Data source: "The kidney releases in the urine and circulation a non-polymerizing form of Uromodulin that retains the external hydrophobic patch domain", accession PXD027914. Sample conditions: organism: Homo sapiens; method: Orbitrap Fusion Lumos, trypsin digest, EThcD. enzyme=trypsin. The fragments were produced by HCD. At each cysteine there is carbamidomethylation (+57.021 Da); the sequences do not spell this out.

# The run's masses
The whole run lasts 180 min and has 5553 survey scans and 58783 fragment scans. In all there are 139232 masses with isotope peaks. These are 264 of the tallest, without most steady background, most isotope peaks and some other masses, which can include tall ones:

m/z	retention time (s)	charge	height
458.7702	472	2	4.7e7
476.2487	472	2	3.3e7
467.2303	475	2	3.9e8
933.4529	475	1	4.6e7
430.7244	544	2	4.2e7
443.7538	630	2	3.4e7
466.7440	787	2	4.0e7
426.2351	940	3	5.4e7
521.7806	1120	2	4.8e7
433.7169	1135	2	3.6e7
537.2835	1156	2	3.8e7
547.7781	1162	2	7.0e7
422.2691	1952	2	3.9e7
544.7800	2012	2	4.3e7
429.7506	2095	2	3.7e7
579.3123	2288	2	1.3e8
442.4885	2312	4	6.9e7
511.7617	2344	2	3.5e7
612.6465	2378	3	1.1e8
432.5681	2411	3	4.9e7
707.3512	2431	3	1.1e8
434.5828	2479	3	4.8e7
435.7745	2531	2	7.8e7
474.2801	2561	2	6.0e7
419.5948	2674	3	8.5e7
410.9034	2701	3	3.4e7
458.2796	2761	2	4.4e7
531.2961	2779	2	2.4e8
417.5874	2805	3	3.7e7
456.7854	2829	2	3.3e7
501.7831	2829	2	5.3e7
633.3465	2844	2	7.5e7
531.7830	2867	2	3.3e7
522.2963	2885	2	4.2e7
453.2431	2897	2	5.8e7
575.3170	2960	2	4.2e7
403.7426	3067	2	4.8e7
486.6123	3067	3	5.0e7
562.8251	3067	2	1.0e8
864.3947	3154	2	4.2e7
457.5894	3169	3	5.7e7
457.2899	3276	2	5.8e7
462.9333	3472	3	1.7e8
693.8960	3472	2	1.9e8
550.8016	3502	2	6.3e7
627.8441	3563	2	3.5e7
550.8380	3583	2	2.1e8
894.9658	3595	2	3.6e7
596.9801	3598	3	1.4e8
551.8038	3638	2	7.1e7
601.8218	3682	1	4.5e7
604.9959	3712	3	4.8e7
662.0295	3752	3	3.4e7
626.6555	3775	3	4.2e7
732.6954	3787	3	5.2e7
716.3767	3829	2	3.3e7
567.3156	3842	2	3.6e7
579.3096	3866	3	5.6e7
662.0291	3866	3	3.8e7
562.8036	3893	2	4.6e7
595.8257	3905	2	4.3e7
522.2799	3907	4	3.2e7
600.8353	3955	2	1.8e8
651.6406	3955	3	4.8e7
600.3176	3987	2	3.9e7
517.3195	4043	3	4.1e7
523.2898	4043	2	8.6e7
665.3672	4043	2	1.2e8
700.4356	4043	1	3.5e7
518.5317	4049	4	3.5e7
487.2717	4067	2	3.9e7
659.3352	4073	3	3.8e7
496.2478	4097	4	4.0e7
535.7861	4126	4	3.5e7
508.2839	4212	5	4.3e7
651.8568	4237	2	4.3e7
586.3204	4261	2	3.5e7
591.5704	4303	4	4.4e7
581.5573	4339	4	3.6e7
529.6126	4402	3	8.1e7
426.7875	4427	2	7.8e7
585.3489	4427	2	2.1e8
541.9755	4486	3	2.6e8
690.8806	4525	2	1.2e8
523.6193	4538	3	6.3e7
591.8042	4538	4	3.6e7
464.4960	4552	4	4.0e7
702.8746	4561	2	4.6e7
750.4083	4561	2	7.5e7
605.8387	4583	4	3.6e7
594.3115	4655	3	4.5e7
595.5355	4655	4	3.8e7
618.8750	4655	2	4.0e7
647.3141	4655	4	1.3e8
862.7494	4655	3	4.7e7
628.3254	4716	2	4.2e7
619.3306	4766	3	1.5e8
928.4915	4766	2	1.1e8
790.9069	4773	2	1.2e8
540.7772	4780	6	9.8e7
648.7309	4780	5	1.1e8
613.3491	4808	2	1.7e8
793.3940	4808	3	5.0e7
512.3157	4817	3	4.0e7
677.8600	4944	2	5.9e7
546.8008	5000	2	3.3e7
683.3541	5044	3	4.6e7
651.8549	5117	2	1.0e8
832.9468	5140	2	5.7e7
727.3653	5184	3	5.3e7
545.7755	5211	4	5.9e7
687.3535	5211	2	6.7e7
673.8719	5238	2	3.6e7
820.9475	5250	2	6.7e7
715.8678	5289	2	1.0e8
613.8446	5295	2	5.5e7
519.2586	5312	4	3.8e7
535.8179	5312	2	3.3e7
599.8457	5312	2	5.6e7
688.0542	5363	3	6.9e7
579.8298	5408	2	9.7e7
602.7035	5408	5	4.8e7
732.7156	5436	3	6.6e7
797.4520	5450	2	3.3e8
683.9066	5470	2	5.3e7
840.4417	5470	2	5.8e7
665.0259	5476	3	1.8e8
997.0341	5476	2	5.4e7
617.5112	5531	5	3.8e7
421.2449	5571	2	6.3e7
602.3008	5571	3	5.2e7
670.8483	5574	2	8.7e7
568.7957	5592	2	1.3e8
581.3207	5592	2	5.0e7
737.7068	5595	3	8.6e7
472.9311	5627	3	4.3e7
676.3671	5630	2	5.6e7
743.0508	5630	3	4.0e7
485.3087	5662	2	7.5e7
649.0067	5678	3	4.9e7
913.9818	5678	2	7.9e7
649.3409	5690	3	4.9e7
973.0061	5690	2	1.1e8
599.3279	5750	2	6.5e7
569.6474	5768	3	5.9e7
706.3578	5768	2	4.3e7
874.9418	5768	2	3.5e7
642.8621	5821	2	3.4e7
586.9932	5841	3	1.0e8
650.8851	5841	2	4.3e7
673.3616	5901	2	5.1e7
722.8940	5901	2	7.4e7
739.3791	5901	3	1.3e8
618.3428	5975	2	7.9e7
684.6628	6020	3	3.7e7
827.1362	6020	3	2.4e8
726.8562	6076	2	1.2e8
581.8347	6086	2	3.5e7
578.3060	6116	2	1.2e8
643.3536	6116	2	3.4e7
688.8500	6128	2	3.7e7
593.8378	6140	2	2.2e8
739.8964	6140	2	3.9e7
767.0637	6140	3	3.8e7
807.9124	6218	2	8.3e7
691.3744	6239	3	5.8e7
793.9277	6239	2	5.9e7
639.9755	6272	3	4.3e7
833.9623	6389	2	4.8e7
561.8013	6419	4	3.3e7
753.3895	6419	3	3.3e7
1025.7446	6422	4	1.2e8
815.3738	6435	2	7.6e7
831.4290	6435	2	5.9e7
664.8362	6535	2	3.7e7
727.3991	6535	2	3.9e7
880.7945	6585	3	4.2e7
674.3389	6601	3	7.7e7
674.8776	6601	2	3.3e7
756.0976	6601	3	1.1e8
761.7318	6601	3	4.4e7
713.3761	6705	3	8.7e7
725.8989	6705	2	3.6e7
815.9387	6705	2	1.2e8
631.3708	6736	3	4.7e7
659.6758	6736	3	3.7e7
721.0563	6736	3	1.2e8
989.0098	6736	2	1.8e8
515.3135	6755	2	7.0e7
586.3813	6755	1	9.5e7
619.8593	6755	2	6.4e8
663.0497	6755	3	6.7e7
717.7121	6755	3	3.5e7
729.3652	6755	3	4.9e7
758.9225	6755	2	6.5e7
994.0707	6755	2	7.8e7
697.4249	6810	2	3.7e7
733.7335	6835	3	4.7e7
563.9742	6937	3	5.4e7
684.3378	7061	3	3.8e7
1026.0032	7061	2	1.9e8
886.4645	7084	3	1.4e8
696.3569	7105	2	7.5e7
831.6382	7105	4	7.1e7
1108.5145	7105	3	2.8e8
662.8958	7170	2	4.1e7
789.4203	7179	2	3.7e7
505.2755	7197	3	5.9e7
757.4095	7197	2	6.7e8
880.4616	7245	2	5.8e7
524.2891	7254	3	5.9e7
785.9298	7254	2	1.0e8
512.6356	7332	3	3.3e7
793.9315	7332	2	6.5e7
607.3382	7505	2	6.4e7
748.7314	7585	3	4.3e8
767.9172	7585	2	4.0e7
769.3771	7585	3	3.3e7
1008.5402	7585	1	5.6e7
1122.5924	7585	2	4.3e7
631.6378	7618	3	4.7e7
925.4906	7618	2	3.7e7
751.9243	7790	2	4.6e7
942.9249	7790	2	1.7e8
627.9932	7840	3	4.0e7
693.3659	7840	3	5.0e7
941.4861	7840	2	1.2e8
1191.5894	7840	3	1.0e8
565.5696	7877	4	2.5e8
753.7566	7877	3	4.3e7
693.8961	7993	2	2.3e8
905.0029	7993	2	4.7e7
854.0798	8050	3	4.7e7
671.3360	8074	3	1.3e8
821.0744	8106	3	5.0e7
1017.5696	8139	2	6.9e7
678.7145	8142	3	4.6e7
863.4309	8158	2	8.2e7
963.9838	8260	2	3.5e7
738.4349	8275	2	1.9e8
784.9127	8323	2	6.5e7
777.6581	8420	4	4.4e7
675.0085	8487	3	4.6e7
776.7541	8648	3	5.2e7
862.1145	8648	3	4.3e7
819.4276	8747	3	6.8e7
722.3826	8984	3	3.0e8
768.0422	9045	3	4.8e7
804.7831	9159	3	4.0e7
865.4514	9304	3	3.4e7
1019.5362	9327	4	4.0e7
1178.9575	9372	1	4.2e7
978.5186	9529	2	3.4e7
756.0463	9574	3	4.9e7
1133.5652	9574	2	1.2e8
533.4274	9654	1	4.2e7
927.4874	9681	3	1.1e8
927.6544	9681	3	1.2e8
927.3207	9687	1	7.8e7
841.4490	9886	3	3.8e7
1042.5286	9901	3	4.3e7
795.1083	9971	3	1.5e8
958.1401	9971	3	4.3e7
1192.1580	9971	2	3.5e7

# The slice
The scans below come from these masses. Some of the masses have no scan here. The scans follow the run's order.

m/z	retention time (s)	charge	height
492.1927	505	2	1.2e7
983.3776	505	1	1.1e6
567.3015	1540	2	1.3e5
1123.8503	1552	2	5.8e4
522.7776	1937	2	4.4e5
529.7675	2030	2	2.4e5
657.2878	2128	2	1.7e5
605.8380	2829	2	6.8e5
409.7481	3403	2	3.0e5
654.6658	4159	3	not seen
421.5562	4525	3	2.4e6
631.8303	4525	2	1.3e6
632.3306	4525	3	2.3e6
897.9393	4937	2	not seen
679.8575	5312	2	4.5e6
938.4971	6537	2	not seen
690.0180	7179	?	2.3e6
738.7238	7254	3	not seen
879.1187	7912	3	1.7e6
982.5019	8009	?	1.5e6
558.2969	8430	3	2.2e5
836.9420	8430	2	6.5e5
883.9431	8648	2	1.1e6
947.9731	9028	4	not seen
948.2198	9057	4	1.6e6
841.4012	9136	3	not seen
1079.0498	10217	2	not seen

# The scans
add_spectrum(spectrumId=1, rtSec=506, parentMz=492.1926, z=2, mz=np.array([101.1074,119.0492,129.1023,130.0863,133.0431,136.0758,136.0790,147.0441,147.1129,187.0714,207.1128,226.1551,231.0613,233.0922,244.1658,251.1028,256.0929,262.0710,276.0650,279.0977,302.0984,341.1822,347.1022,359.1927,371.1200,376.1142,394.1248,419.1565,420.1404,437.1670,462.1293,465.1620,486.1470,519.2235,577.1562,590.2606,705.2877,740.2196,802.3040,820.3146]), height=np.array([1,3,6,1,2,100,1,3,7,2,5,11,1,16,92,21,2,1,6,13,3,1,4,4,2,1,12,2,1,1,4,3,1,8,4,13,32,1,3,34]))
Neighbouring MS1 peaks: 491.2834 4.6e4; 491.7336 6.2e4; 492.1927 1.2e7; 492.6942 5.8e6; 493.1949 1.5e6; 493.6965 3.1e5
Candidate peptides:
- YDDACDPK (confidence 99%)
Identified fragments:
101.1074	Imm-K
129.1023	y1-18
130.0863	y1-17
133.0431	Imm-C(cam)
136.0758	Imm-Y
147.1129	y1
187.0714	internal DA
226.1551	y2-18
231.0613	internal DD
244.1658	y2
251.1028	a2
276.0650	internal CD
279.0977	b2
302.0984	internal DDA
341.1822	y3-18
347.1022	internal DAC
359.1927	y3
376.1142	b3-18
394.1248	b3
437.1670	a4
462.1293	internal DDAC
465.1620	b4
519.2235	y4
590.2606	y5
705.2877	y6
740.2196	b6
802.3040	y7-18
820.3146	y7

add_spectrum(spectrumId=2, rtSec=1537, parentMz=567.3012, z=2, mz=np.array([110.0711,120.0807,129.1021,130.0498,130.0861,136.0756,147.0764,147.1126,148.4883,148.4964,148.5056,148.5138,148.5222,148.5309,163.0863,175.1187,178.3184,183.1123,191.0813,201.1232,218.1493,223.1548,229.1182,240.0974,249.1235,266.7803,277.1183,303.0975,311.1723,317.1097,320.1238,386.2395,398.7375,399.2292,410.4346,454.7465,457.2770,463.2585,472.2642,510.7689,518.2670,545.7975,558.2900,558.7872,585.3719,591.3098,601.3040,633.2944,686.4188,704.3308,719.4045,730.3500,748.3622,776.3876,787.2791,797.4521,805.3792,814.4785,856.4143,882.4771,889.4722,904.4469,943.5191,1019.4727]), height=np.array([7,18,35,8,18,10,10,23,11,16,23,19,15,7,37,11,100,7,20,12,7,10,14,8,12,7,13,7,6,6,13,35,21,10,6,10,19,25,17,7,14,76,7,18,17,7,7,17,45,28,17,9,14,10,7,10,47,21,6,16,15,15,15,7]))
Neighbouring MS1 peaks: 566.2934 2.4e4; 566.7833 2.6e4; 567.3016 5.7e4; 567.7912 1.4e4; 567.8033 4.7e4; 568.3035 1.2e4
Candidate peptides:
- [Carbamyl]-FEQTKAPAAK (confidence 85%)
- another sequence or form (confidence 15%)
Identified fragments:
120.0807	Imm-F
129.1021	y1-18
130.0861	y1-17
147.1126	y1
163.0863	a1
191.0813	b1
201.1232	y2-17
218.1493	y2
311.1723	internal APAA
320.1238	b2
386.2395	y4
398.7375	y8-18^2
399.2292	y8-17^2
457.2770	y5
463.2585	y9-18^2
472.2642	y9^2
558.2900	precursor-18^2
558.7872	precursor-17^2
585.3719	y6
686.4188	y7
730.3500	b6-18
748.3622	b6
797.4521	y8-17
814.4785	y8
943.5191	y9

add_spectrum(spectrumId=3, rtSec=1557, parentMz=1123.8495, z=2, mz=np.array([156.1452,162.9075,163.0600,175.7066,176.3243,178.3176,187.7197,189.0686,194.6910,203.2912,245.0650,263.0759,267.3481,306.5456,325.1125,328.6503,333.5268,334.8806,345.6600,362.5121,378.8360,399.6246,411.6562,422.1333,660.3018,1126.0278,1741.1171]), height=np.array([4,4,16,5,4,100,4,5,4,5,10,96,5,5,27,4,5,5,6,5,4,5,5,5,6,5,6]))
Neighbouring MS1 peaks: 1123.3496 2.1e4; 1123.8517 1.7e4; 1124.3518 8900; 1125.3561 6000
Candidate peptides: no confident match

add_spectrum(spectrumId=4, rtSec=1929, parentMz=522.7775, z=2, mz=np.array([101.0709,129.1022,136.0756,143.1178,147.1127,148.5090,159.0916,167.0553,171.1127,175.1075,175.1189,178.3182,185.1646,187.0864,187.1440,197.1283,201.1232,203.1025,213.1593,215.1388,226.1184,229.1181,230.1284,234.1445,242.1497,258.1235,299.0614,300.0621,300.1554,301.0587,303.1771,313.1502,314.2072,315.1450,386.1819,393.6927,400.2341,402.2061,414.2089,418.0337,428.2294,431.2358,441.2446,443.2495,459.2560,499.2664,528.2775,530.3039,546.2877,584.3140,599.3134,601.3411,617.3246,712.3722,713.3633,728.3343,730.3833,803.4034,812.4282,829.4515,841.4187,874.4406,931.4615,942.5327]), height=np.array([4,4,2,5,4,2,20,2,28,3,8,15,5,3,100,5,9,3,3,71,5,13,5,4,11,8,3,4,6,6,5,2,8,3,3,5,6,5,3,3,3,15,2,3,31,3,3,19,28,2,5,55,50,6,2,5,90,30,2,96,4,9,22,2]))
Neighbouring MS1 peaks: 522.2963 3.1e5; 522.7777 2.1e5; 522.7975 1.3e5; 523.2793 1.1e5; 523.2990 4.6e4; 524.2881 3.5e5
Candidate peptides:
- LGAWASPQSK (confidence 99%)
Identified fragments:
101.0709	Imm-Q
129.1022	y1-18
143.1178	a2
147.1127	y1
159.0916	Imm-W
171.1127	b2
234.1445	y2
242.1497	b3
313.1502	internal SPQ
315.1450	internal GAW
386.1819	internal GAWA
393.6927	y7-17^2
400.2341	a4
402.2061	y7^2
428.2294	b4
441.2446	y4-18
459.2560	y4
499.2664	b5
528.2775	y5-18
546.2877	y5
599.3134	y6-18
617.3246	y6
803.4034	y7
874.4406	y8
931.4615	y9
Another precursor seems to contribute: TLVEAVQQR/2 at m/z 522.30, with y1 175.1189, b2 215.1388, y2 303.1771, b3 314.2072, y3 431.2358, b4 443.2495, y4 530.3039, y5 601.3411, y6 730.3833, y7 829.4515, y8 942.5327

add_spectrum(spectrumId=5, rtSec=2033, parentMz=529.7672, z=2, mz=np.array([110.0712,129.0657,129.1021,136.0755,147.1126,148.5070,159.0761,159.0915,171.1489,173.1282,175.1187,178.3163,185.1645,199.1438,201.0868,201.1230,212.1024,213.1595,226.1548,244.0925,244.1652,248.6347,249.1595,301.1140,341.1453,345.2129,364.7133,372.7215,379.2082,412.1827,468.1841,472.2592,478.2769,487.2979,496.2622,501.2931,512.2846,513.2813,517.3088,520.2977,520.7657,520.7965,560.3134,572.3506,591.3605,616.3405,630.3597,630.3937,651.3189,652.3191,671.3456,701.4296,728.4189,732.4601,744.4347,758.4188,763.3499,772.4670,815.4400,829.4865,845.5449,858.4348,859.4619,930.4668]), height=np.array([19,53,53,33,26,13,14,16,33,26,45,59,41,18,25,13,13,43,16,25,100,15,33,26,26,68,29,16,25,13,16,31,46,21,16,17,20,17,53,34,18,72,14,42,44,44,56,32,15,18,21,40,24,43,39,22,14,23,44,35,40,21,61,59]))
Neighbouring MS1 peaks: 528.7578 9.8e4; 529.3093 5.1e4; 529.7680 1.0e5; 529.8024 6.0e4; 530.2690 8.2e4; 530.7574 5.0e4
Candidate peptides:
- GADGQVWTPK (confidence 99%)
Identified fragments:
129.0657	b2
129.1021	y1-18
147.1126	y1
159.0915	Imm-W
226.1548	y2-18
244.0925	b3
244.1652	y2
301.1140	b4
345.2129	y3
513.2813	y4-18
520.7657	precursor-18^2
630.3597	y5
758.4188	y6
815.4400	y7
930.4668	y8

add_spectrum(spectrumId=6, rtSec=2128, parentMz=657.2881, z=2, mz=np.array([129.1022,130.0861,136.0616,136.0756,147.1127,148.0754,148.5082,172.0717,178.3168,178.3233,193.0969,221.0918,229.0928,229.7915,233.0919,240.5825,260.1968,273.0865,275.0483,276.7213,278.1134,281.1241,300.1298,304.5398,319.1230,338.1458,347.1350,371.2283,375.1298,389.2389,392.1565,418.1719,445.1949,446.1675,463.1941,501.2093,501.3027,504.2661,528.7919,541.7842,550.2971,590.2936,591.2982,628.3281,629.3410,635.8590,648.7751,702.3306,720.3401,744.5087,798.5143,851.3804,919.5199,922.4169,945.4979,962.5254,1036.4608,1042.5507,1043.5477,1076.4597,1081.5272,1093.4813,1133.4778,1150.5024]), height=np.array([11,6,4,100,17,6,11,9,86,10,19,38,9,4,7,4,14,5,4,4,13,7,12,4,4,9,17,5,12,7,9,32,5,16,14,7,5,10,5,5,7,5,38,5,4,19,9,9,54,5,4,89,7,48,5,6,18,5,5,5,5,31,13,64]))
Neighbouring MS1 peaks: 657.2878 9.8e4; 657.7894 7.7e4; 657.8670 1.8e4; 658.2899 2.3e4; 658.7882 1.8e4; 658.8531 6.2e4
Candidate peptides:
- YGGNAMESDELK (confidence 99%)
Identified fragments:
129.1022	y1-18
130.0861	y1-17
136.0756	Imm-Y
147.1127	y1
172.0717	internal GN
193.0969	a2
221.0918	b2
229.0928	internal GGN
260.1968	y2
278.1134	b3
300.1298	internal GGNA
371.2283	y3-18
375.1298	b4-17
389.2389	y3
392.1565	b4
445.1949	internal SDEL
446.1675	b5-17
463.1941	b5
504.2661	y4
591.2982	y5
648.7751	precursor-17^2
702.3306	y6-18
720.3401	y6
851.3804	y7
922.4169	y8
1036.4608	y9
1076.4597	y10-17
1093.4813	y10
1133.4778	y11-17
1150.5024	y11

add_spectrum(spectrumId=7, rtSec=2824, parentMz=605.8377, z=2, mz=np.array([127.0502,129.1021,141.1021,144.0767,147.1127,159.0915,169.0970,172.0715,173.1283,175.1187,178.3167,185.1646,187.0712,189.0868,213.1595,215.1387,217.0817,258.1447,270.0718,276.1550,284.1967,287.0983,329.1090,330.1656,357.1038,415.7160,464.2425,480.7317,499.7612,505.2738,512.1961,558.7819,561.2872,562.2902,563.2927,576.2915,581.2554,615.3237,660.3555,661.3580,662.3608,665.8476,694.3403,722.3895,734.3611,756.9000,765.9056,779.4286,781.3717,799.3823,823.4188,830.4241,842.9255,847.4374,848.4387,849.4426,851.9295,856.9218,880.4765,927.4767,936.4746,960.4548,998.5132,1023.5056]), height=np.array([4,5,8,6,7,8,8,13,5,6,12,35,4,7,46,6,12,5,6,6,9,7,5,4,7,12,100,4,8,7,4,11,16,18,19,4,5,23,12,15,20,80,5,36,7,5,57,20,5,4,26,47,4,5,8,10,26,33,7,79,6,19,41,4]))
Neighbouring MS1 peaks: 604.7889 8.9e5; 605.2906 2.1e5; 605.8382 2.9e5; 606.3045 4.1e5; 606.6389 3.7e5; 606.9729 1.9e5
Candidate peptides: no reliable match

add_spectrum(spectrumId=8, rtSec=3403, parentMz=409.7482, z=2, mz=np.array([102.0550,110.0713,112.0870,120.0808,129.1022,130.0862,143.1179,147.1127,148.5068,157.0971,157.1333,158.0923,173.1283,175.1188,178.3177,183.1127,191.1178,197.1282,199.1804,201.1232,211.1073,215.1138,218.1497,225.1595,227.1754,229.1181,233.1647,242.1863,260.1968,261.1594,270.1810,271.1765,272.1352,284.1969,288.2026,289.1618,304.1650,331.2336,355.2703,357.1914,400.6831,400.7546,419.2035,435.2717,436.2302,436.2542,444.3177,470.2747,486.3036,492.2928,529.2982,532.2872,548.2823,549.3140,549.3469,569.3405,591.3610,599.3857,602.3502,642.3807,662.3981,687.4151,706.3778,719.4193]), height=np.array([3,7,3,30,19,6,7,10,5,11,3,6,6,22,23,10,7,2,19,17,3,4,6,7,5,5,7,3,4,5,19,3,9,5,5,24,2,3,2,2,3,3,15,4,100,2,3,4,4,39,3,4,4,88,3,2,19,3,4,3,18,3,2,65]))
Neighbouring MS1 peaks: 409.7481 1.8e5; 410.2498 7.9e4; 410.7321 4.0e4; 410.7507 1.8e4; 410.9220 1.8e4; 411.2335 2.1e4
Candidate peptides:
- VGIIFGGR (confidence 99%)
Identified fragments:
112.0870	Imm-R-17
120.0808	Imm-F
129.1022	a2
157.0971	b2
158.0923	y1-17
175.1188	y1
199.1804	internal II-28
215.1138	y2-17
227.1754	internal II
233.1647	internal IF-28
242.1863	a3
261.1594	internal IF
270.1810	b3
272.1352	y3-17
284.1969	internal GII
289.1618	y3
419.2035	y4-17
436.2302	y4
532.2872	y5-17
549.3140	y5
569.3405	b6-18
662.3981	y6
719.4193	y7

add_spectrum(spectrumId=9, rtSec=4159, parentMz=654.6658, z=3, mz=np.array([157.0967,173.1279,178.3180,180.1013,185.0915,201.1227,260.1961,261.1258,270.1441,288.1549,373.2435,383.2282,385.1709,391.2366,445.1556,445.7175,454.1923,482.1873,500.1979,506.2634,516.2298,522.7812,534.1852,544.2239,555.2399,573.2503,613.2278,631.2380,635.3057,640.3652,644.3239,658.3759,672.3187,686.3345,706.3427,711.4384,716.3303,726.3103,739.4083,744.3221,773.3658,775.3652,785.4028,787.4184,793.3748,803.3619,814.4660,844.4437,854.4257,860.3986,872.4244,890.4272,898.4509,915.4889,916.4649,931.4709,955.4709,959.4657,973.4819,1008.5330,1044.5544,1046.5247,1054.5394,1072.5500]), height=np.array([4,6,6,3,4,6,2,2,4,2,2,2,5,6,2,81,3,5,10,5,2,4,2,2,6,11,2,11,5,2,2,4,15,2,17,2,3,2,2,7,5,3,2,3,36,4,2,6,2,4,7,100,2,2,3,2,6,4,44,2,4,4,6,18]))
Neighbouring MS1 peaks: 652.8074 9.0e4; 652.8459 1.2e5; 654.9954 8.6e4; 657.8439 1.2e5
Candidate peptides:
- LSSIKEEEGVPSAEDMIK (confidence 99%)
Identified fragments:
157.0967	internal GV
173.1279	a2
185.0915	internal PS
201.1227	b2
260.1961	y2
270.1441	b3-18
288.1549	b3
383.2282	b4-18
385.1709	internal PSAE
391.2366	y3
445.1556	internal EEEG
445.7175	y8^2
500.1979	internal PSAED
506.2634	y4
516.2298	internal KEEE
631.2380	internal PSAEDM
635.3057	y5
640.3652	b6-18
658.3759	b6
706.3427	y6
775.3652	y7-18
787.4184	b7
793.3748	y7
872.4244	y8-18
890.4272	y8
898.4509	b8-18
916.4649	b8
955.4709	b9-18
973.4819	b9
1044.5544	a10
1046.5247	y10
1054.5394	b10-18
1072.5500	b10

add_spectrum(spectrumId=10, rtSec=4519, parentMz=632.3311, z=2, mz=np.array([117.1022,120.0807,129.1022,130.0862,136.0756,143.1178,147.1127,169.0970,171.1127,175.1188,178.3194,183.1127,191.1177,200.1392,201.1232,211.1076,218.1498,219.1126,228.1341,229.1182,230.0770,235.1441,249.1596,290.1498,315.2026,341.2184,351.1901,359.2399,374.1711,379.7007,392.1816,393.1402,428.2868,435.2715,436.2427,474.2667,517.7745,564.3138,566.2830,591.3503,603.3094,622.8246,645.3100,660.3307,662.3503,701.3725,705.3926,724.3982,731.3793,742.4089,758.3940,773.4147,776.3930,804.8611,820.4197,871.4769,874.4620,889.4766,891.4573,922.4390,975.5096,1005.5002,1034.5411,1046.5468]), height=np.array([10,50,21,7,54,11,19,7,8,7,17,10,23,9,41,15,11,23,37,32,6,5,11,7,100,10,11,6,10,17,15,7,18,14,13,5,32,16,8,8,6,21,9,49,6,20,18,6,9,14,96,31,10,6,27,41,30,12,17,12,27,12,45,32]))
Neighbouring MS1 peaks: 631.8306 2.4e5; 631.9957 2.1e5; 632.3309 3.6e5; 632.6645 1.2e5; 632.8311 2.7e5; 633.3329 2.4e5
Candidate peptides:
- EVYLGHEFRL at M+1 (confidence 99%)
Identified fragments:
120.0807	Imm-F
136.0756	Imm-Y
143.1178	internal LG-28
171.1127	internal LG
201.1232	a2
211.1076	b2-18
229.1182	b2
351.1901	y5^2
374.1711	b3-18
379.7007	y6^2
392.1816	b3
435.2715	y3
436.2427	y7^2
517.7745	y8^2
564.3138	y4
566.2830	b9^2
622.8246	precursor-18^2
701.3725	y5
758.3940	y6
871.4769	y7
1034.5411	y8

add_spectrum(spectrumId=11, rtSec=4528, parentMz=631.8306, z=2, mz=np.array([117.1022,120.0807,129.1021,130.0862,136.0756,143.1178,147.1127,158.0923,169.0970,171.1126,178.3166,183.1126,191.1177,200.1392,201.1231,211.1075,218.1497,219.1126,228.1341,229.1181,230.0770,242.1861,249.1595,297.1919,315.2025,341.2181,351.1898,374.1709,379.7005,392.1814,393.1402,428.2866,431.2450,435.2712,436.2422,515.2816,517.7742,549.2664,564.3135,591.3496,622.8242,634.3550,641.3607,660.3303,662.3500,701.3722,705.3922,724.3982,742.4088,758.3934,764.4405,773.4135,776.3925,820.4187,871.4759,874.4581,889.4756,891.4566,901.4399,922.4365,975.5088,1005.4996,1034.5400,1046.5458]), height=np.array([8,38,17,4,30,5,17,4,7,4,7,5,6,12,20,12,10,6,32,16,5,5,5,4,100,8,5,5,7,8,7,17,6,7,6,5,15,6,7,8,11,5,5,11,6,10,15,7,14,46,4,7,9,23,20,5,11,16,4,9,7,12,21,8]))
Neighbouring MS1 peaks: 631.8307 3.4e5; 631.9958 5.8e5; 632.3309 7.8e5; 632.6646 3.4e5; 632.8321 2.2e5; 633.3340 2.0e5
Candidate peptides:
- EVYLGHEFRL (confidence 99%)
Identified fragments:
120.0807	Imm-F
136.0756	Imm-Y
201.1231	a2
211.1075	b2-18
229.1181	b2
351.1898	y5^2
374.1709	b3-18
379.7005	y6^2
392.1814	b3
435.2712	y3
436.2422	y7^2
517.7742	y8^2
564.3135	y4
622.8242	precursor-18^2
701.3722	y5
758.3934	y6
871.4759	y7
1034.5400	y8

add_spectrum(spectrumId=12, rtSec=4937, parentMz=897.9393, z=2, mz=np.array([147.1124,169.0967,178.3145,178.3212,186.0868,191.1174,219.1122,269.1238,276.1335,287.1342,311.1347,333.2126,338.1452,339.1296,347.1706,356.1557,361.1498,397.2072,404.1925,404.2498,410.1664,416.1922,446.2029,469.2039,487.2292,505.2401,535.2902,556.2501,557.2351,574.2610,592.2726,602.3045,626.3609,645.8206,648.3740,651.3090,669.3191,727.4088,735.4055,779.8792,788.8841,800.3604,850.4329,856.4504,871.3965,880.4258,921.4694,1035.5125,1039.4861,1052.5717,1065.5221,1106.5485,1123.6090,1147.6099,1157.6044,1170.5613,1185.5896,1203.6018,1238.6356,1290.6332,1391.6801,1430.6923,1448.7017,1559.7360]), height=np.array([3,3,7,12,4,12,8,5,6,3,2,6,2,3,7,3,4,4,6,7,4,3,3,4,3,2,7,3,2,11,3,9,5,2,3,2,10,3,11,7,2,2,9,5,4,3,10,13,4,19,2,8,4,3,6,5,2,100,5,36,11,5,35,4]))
Candidate peptides:
- AFQGTSPANADSLMASVK (confidence 50%)
- AFQGTSPANADSIMASVK (confidence 50%)
Identified fragments under the best match:
147.1124	y1
169.0967	internal PA
186.0868	internal QG
191.1174	a2
219.1122	b2
269.1238	internal QGT-18
276.1335	internal FQ
287.1342	internal QGT
333.2126	y3
347.1706	b3
404.1925	b4
404.2498	y4
469.2039	internal PANAD
487.2292	b5-18
505.2401	b5
535.2902	y5
574.2610	b6-18
592.2726	b6
602.3045	y12^2
645.8206	y13^2
648.3740	y6
735.4055	y7
779.8792	y16-18^2
788.8841	y16^2
850.4329	y8
921.4694	y9
1035.5125	y10
1106.5485	y11
1185.5896	y12-18
1203.6018	y12
1290.6332	y13
1391.6801	y14
1430.6923	y15-18
1448.7017	y15
1559.7360	y16-17
Another precursor seems to contribute: SETALPKDEAQPALDAPVETPVSAPR/3 at m/z 897.13, with y6 626.3609, y7 727.4088, y8 856.4504, y10 1052.5717, y11 1123.6090, b11 1170.5613, y12 1238.6356

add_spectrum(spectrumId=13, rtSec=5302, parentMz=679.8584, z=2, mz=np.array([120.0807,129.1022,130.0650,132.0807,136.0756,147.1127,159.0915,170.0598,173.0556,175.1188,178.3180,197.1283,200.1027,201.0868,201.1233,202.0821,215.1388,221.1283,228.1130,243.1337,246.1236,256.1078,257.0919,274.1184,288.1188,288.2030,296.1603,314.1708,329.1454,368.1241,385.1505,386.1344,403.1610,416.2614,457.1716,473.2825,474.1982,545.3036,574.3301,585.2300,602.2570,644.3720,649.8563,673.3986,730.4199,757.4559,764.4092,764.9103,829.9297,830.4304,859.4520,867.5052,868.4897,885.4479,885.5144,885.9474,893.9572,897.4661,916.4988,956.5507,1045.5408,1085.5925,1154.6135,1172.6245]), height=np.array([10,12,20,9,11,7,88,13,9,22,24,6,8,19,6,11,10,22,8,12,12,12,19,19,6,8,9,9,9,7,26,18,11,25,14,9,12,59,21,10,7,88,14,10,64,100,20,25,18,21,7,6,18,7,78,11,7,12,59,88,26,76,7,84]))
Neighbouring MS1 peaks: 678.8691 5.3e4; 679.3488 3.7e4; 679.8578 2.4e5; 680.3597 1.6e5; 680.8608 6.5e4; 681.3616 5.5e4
Candidate peptides:
- WSEAQLVEQIR (confidence 99%)
Identified fragments:
159.0915	Imm-W
175.1188	y1
200.1027	internal AQ
201.0868	internal EA
246.1236	a2
256.1078	b2-18
274.1184	b2
288.1188	internal SEA
288.2030	y2
329.1454	internal EAQ
385.1505	b3-18
403.1610	b3
416.2614	y3
474.1982	b4
545.3036	y4
585.2300	b5-17
602.2570	b5
644.3720	y5
757.4559	y6
867.5052	y7-18
868.4897	y7-17
885.5144	y7
956.5507	y8
1085.5925	y9
1154.6135	y10-18
1172.6245	y10

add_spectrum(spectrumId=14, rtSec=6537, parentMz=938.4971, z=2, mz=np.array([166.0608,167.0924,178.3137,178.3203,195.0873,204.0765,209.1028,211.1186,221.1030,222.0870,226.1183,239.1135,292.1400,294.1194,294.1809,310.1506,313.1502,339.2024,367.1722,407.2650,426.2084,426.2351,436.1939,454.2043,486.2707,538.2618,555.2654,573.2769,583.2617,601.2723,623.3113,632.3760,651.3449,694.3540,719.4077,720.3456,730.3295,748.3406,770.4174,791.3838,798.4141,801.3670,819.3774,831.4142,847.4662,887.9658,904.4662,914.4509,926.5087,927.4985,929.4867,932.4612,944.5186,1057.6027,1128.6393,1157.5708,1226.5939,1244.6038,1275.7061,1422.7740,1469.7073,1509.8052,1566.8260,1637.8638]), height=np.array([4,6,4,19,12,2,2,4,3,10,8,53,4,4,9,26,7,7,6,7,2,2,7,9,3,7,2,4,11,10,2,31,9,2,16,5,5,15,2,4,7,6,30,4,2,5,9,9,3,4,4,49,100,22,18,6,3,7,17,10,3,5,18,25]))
Candidate peptides:
- THAGSFFALPQSPQLFK (confidence 90%)
Identified fragments:
209.1028	internal HA
211.1186	a2
221.1030	b2-18
226.1183	internal PQ
239.1135	b2
292.1400	b3-18
294.1809	y2
310.1506	b3
313.1502	internal PQS
339.2024	internal LPQ
367.1722	b4
407.2650	y3
426.2084	a5
426.2351	internal LPQS
436.1939	b5-18
454.2043	b5
486.2707	internal PQLF
538.2618	internal PQSPQ
573.2769	a6
583.2617	b6-18
601.2723	b6
632.3760	y5
651.3449	internal PQSPQL
719.4077	y6
720.3456	a7
730.3295	b7-18
748.3406	b7
791.3838	a8
801.3670	b8-18
819.3774	b8
847.4662	y7
887.9658	y16^2
904.4662	a9
914.4509	b9-18
926.5087	y8-18
927.4985	y8-17
929.4867	precursor-18^2
932.4612	b9
944.5186	y8
1057.6027	y9
1128.6393	y10
1157.5708	b11
1226.5939	b12-18
1244.6038	b12
1275.7061	y11
1422.7740	y12
1469.7073	b14
1509.8052	y13
1566.8260	y14
1637.8638	y15

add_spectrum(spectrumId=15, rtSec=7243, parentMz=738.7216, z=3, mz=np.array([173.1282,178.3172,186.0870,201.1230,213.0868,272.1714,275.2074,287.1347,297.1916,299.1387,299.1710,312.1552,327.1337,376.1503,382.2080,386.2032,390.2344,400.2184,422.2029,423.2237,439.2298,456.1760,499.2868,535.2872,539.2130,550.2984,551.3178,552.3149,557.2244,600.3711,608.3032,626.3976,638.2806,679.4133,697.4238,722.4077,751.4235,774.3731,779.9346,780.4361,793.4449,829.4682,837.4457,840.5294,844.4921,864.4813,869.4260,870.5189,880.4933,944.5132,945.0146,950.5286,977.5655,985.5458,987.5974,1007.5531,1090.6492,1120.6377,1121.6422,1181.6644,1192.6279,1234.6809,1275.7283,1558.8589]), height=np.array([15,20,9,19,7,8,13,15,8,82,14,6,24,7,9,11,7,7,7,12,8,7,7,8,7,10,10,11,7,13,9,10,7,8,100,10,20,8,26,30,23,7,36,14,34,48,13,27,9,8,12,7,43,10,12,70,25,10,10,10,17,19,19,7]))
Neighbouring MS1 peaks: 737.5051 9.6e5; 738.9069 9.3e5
Candidate peptides:
- YYETVGPGLNIYFPPIDKK (confidence 99%)
Identified fragments:
275.2074	y2
299.1387	a2
327.1337	b2
382.2080	internal PGLN
390.2344	y3
423.2237	internal PPID
456.1760	b3
539.2130	b4-18
551.3178	internal PPIDK
552.3149	y9-17^2
557.2244	b4
600.3711	y5
638.2806	b5-18
679.4133	y6-18
697.4238	y6
751.4235	y13^2
779.9346	y14^2
780.4361	y14^2 isotope
829.4682	y15^2
844.4921	y7
944.5132	y17^2
945.0146	y17^2 isotope
1007.5531	y8
1120.6377	y9
1121.6422	y9 isotope
1234.6809	y10
1558.8589	y14
Another precursor seems to contribute: VTGQLLAAYALLDK/2 at m/z 738.43, with b2 201.1230, b4 386.2032, b5 499.2868, y6 722.4077, y7 793.4449, y8 864.4813, y9 977.5655, y10 1090.6492, y12 1275.7283

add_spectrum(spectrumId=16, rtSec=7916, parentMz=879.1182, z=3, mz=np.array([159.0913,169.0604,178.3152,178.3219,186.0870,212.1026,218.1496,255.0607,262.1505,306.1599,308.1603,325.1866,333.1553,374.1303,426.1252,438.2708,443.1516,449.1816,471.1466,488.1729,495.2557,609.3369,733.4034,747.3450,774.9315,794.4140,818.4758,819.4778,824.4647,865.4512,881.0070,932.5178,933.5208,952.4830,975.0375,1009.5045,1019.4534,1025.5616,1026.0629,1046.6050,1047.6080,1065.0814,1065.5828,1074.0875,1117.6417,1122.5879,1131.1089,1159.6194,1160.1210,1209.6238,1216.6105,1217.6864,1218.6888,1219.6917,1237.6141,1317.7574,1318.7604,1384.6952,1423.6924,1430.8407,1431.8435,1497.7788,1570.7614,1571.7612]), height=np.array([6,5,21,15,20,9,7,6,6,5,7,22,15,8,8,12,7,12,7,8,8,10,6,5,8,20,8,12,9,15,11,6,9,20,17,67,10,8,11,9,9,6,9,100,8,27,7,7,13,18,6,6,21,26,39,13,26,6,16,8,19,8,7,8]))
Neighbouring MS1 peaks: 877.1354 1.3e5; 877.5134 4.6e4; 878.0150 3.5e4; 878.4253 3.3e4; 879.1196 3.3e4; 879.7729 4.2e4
Candidate peptides:
- DSNGNPTGMLVARPNAMILYSTLAK at M+1 (confidence 50%)
- DSNGNPTGMLVARPNAM[Oxidation]ILYATLAK at M+1 (confidence 40%)
Identified fragments under the best match:
218.1496	y2
374.1303	b4
471.1466	b5-17
488.1729	b5
774.9315	y14^2
824.4647	y15^2
881.0070	y16^2
975.0375	y18^2
1025.5616	y19^2
1026.0629	y19^2 isotope
1065.0814	y20-18^2
1065.5828	y20-17^2
1074.0875	y20^2
1122.5879	y21-17^2
1131.1089	y21^2
1159.6194	y22^2
1160.1210	y22^2 isotope

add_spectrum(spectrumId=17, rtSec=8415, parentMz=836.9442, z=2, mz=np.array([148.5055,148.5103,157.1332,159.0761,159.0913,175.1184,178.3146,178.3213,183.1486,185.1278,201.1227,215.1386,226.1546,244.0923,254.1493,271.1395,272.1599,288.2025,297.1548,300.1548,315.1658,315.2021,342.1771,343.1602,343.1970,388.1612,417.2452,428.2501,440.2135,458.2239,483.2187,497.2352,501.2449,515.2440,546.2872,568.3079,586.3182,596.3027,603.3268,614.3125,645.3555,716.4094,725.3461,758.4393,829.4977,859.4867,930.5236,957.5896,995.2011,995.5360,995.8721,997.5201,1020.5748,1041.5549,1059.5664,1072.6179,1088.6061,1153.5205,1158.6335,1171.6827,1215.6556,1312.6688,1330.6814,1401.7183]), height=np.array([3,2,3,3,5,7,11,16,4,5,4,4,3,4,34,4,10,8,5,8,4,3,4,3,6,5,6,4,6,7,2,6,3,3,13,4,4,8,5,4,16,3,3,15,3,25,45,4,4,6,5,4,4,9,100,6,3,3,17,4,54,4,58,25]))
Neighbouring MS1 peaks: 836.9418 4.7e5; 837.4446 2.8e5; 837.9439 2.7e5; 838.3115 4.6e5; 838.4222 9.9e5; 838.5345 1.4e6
Candidate peptides:
- GTLADGVEATLVEELR (confidence 99%)
Identified fragments:
157.1332	internal LA-28
159.0761	b2
175.1184	y1
185.1278	internal LA
215.1386	internal TL
244.0923	internal ADG
254.1493	b3-18
272.1599	b3
288.2025	y2
300.1548	internal LAD
315.2021	a4
343.1602	internal ADGV
343.1970	b4
417.2452	y3
440.2135	b5-18
458.2239	b5
497.2352	b6-18
515.2440	b6
546.2872	y4
586.3182	a7
596.3027	b7-18
614.3125	b7
645.3555	y5
725.3461	b8-18
758.4393	y6
859.4867	y7
930.5236	y8
1041.5549	y9-18
1059.5664	y9
1158.6335	y10
1215.6556	y11
1312.6688	y12-18
1330.6814	y12
1401.7183	y13

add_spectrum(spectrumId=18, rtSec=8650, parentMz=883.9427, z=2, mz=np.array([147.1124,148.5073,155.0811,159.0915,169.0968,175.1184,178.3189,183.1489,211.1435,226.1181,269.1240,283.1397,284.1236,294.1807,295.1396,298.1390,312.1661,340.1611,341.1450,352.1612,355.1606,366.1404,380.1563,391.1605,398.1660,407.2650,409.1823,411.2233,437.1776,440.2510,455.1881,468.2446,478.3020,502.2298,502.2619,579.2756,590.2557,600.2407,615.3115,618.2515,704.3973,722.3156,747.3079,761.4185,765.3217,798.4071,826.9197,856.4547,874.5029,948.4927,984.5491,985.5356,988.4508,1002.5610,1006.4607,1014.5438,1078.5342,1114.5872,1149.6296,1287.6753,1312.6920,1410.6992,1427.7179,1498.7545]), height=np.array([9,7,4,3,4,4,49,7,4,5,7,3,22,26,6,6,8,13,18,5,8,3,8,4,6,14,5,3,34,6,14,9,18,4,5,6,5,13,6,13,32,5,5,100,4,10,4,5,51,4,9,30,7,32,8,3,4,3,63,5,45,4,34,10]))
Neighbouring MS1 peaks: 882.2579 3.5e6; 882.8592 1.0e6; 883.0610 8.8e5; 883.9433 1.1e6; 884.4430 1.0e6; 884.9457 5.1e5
Candidate peptides:
- GGGPADYFQLGPEALFK (confidence 99%)
Identified fragments:
147.1124	y1
155.0811	internal GP
169.0968	internal PA
226.1181	internal GPA
269.1240	b4
283.1397	internal GGPA
284.1236	internal PAD
294.1807	y2
298.1390	internal PEA
312.1661	a5
340.1611	b5
341.1450	internal GPAD
355.1606	internal GPEA
407.2650	y3
411.2233	internal PEAL
437.1776	b6-18
455.1881	b6
478.3020	y4
590.2557	a7
600.2407	b7-18
618.2515	b7
704.3973	y6
722.3156	internal PADYFQ
747.3079	b8-18
761.4185	y7
765.3217	b8
798.4071	y14^2
826.9197	y15^2
874.5029	y8
984.5491	y9-18
985.5356	y9-17
988.4508	b10-18
1002.5610	y9
1006.4607	b10
1149.6296	y10
1312.6920	y11
1410.6992	y12-17
1427.7179	y12
1498.7545	y13

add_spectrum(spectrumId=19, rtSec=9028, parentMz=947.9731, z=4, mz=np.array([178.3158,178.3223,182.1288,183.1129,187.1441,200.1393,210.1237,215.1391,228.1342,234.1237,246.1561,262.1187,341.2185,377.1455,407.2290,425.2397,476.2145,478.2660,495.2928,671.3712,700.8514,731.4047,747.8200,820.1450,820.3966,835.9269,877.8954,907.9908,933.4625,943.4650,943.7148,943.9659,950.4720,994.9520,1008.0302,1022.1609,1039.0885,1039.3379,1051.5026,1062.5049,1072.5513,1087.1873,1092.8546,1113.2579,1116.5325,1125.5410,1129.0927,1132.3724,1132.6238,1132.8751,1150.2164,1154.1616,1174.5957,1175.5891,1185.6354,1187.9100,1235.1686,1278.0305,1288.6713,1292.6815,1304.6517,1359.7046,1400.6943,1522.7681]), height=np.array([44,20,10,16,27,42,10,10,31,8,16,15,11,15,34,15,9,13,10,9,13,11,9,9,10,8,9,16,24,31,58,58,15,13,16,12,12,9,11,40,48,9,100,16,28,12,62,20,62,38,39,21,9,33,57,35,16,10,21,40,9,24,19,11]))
Candidate peptides:
- QVLTAPDTDASYRVDDSTALFYALLESDKVEEAR (confidence 90%)
Identified fragments:
187.1441	internal LT-28
200.1393	a2
210.1237	b2-18
215.1391	internal LT
228.1342	b2
246.1561	y2
341.2185	b3
425.2397	b4-17
495.2928	b5-18
731.4047	y6
933.4625	y8
943.4650	precursor-18^4
943.7148	precursor-17^4
943.9659	precursor-17^4 isotope
1022.1609	y27^3
1051.5026	b20-18^2
1062.5049	y9
1092.8546	y29^3
1116.5325	y30^3
1150.2164	y31^3
1175.5891	y10
1187.9100	y32^3
1288.6713	y11
1359.7046	y12
1522.7681	y13

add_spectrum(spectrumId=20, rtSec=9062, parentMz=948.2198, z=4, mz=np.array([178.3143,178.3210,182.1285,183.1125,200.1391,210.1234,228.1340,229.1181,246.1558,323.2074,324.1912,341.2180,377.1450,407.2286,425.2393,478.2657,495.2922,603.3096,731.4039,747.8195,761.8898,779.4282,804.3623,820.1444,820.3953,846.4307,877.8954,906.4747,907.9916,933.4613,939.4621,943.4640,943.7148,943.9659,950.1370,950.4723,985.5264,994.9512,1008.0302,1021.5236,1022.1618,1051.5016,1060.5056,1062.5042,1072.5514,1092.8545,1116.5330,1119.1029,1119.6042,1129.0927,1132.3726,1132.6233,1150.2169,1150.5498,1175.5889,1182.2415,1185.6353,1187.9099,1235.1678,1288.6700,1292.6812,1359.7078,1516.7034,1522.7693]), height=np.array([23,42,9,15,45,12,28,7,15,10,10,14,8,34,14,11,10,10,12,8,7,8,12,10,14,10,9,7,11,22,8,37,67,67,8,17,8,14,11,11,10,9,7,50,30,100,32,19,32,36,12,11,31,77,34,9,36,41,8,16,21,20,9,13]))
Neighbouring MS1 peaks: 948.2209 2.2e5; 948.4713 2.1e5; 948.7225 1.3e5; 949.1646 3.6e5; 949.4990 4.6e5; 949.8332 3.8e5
Candidate peptides:
- QVLTAPDTDASYRVDDSTALFYALLESDKVEEAR at M+1 (confidence 99%)
Identified fragments:
200.1391	a2
210.1234	b2-18
228.1340	b2
229.1181	internal VE
246.1558	y2
323.2074	b3-18
324.1912	b3-17
341.2180	b3
425.2393	b4-17
495.2922	b5-18
603.3096	y5
731.4039	y6
761.8898	y13^2
846.4307	y7
933.4613	y8
943.4640	precursor-18^4
943.7148	precursor-17^4
943.9659	precursor-17^4 isotope
950.1370	y25^3
950.4723	y25^3 isotope
1021.5236	y18^2
1022.1618	y27^3
1051.5016	b20-18^2
1060.5056	b20^2
1062.5042	y9
1092.8545	y29^3
1116.5330	y30^3
1150.2169	y31^3
1150.5498	y31^3 isotope
1175.5889	y10
1187.9099	y32^3
1288.6700	y11
1359.7078	y12
1522.7693	y13

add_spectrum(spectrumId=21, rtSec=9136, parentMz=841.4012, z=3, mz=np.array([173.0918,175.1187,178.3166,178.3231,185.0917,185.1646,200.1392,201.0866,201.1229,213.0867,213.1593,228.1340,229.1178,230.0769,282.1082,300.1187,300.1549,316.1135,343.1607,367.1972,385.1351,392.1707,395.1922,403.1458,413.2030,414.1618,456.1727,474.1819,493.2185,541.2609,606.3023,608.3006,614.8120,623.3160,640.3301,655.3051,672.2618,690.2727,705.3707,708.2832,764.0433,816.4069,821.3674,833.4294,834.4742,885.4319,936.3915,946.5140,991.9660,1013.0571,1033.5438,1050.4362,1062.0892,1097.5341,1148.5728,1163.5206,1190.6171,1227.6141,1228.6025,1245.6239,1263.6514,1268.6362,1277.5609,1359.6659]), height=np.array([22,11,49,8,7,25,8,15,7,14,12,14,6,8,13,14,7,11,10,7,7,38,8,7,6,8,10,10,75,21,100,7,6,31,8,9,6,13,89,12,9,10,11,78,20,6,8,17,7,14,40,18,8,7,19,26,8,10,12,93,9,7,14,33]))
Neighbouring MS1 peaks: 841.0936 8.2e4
Candidate peptides:
- AEDSASFLDNINPDSLQVLTGCR (confidence 99%)
Identified fragments:
173.0918	a2
175.1187	y1
185.0917	internal PD-28
185.1646	internal VL-28
200.1392	internal NI-28
201.0866	b2
201.1229	internal SL
213.0867	internal PD
213.1593	internal VL
228.1340	internal NI
229.1178	internal LD
230.0769	internal DN
282.1082	internal PDS-18
300.1187	internal PDS
316.1135	b3
343.1607	internal LDN
385.1351	b4-18
392.1707	y3
403.1458	b4
413.2030	internal PDSL
414.1618	internal NPDS
456.1727	b5-18
474.1819	b5
493.2185	y4
541.2609	internal PDSLQ
606.3023	y5
623.3160	y11^2
640.3301	internal PDSLQV
690.2727	b7-18
705.3707	y6
708.2832	b7
816.4069	y7-17
821.3674	b8
833.4294	y7
936.3915	b9
946.5140	y8
1033.5438	y9
1050.4362	b10
1148.5728	y10
1163.5206	b11
1227.6141	y11-18
1228.6025	y11-17
1245.6239	y11
1277.5609	b12
1359.6659	y12

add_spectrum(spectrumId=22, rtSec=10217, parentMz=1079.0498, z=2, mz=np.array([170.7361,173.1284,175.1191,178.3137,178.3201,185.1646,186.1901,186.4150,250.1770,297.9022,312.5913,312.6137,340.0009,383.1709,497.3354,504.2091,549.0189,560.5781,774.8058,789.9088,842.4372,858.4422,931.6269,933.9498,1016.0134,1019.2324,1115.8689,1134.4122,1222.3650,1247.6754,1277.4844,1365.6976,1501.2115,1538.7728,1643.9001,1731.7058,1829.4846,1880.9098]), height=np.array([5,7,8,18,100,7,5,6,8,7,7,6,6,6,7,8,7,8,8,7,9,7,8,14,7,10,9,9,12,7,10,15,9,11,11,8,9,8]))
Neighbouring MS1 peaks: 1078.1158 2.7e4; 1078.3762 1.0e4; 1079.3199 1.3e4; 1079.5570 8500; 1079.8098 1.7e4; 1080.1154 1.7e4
Candidate peptides: unidentified

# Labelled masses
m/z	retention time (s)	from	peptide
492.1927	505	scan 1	YDDACDPK
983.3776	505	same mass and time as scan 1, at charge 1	YDDACDPK
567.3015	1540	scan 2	[Carbamyl]-FEQTKAPAAK
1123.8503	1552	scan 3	unknown
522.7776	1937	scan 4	LGAWASPQSK
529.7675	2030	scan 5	GADGQVWTPK
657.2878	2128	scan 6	YGGNAMESDELK
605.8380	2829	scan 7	unknown
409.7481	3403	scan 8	VGIIFGGR
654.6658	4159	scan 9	LSSIKEEEGVPSAEDMIK
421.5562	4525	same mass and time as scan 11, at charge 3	EVYLGHEFRL
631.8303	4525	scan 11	EVYLGHEFRL
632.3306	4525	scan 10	EVYLGHEFRL at M+1
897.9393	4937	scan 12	AFQGTSPANADSLMASVK (I or L uncertain)
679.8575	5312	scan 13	WSEAQLVEQIR
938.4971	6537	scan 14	THAGSFFALPQSPQLFK
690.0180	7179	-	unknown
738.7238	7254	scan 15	YYETVGPGLNIYFPPIDKK
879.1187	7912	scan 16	DSNGNPTGMLVARPNAMILYSTLAK at M+1 (uncertain)
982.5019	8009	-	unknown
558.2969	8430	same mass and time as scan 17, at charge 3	GTLADGVEATLVEELR
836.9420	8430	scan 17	GTLADGVEATLVEELR
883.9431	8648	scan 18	GGGPADYFQLGPEALFK
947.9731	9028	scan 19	QVLTAPDTDASYRVDDSTALFYALLESDKVEEAR
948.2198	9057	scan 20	QVLTAPDTDASYRVDDSTALFYALLESDKVEEAR at M+1
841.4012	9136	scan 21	AEDSASFLDNINPDSLQVLTGCR
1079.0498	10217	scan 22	unknown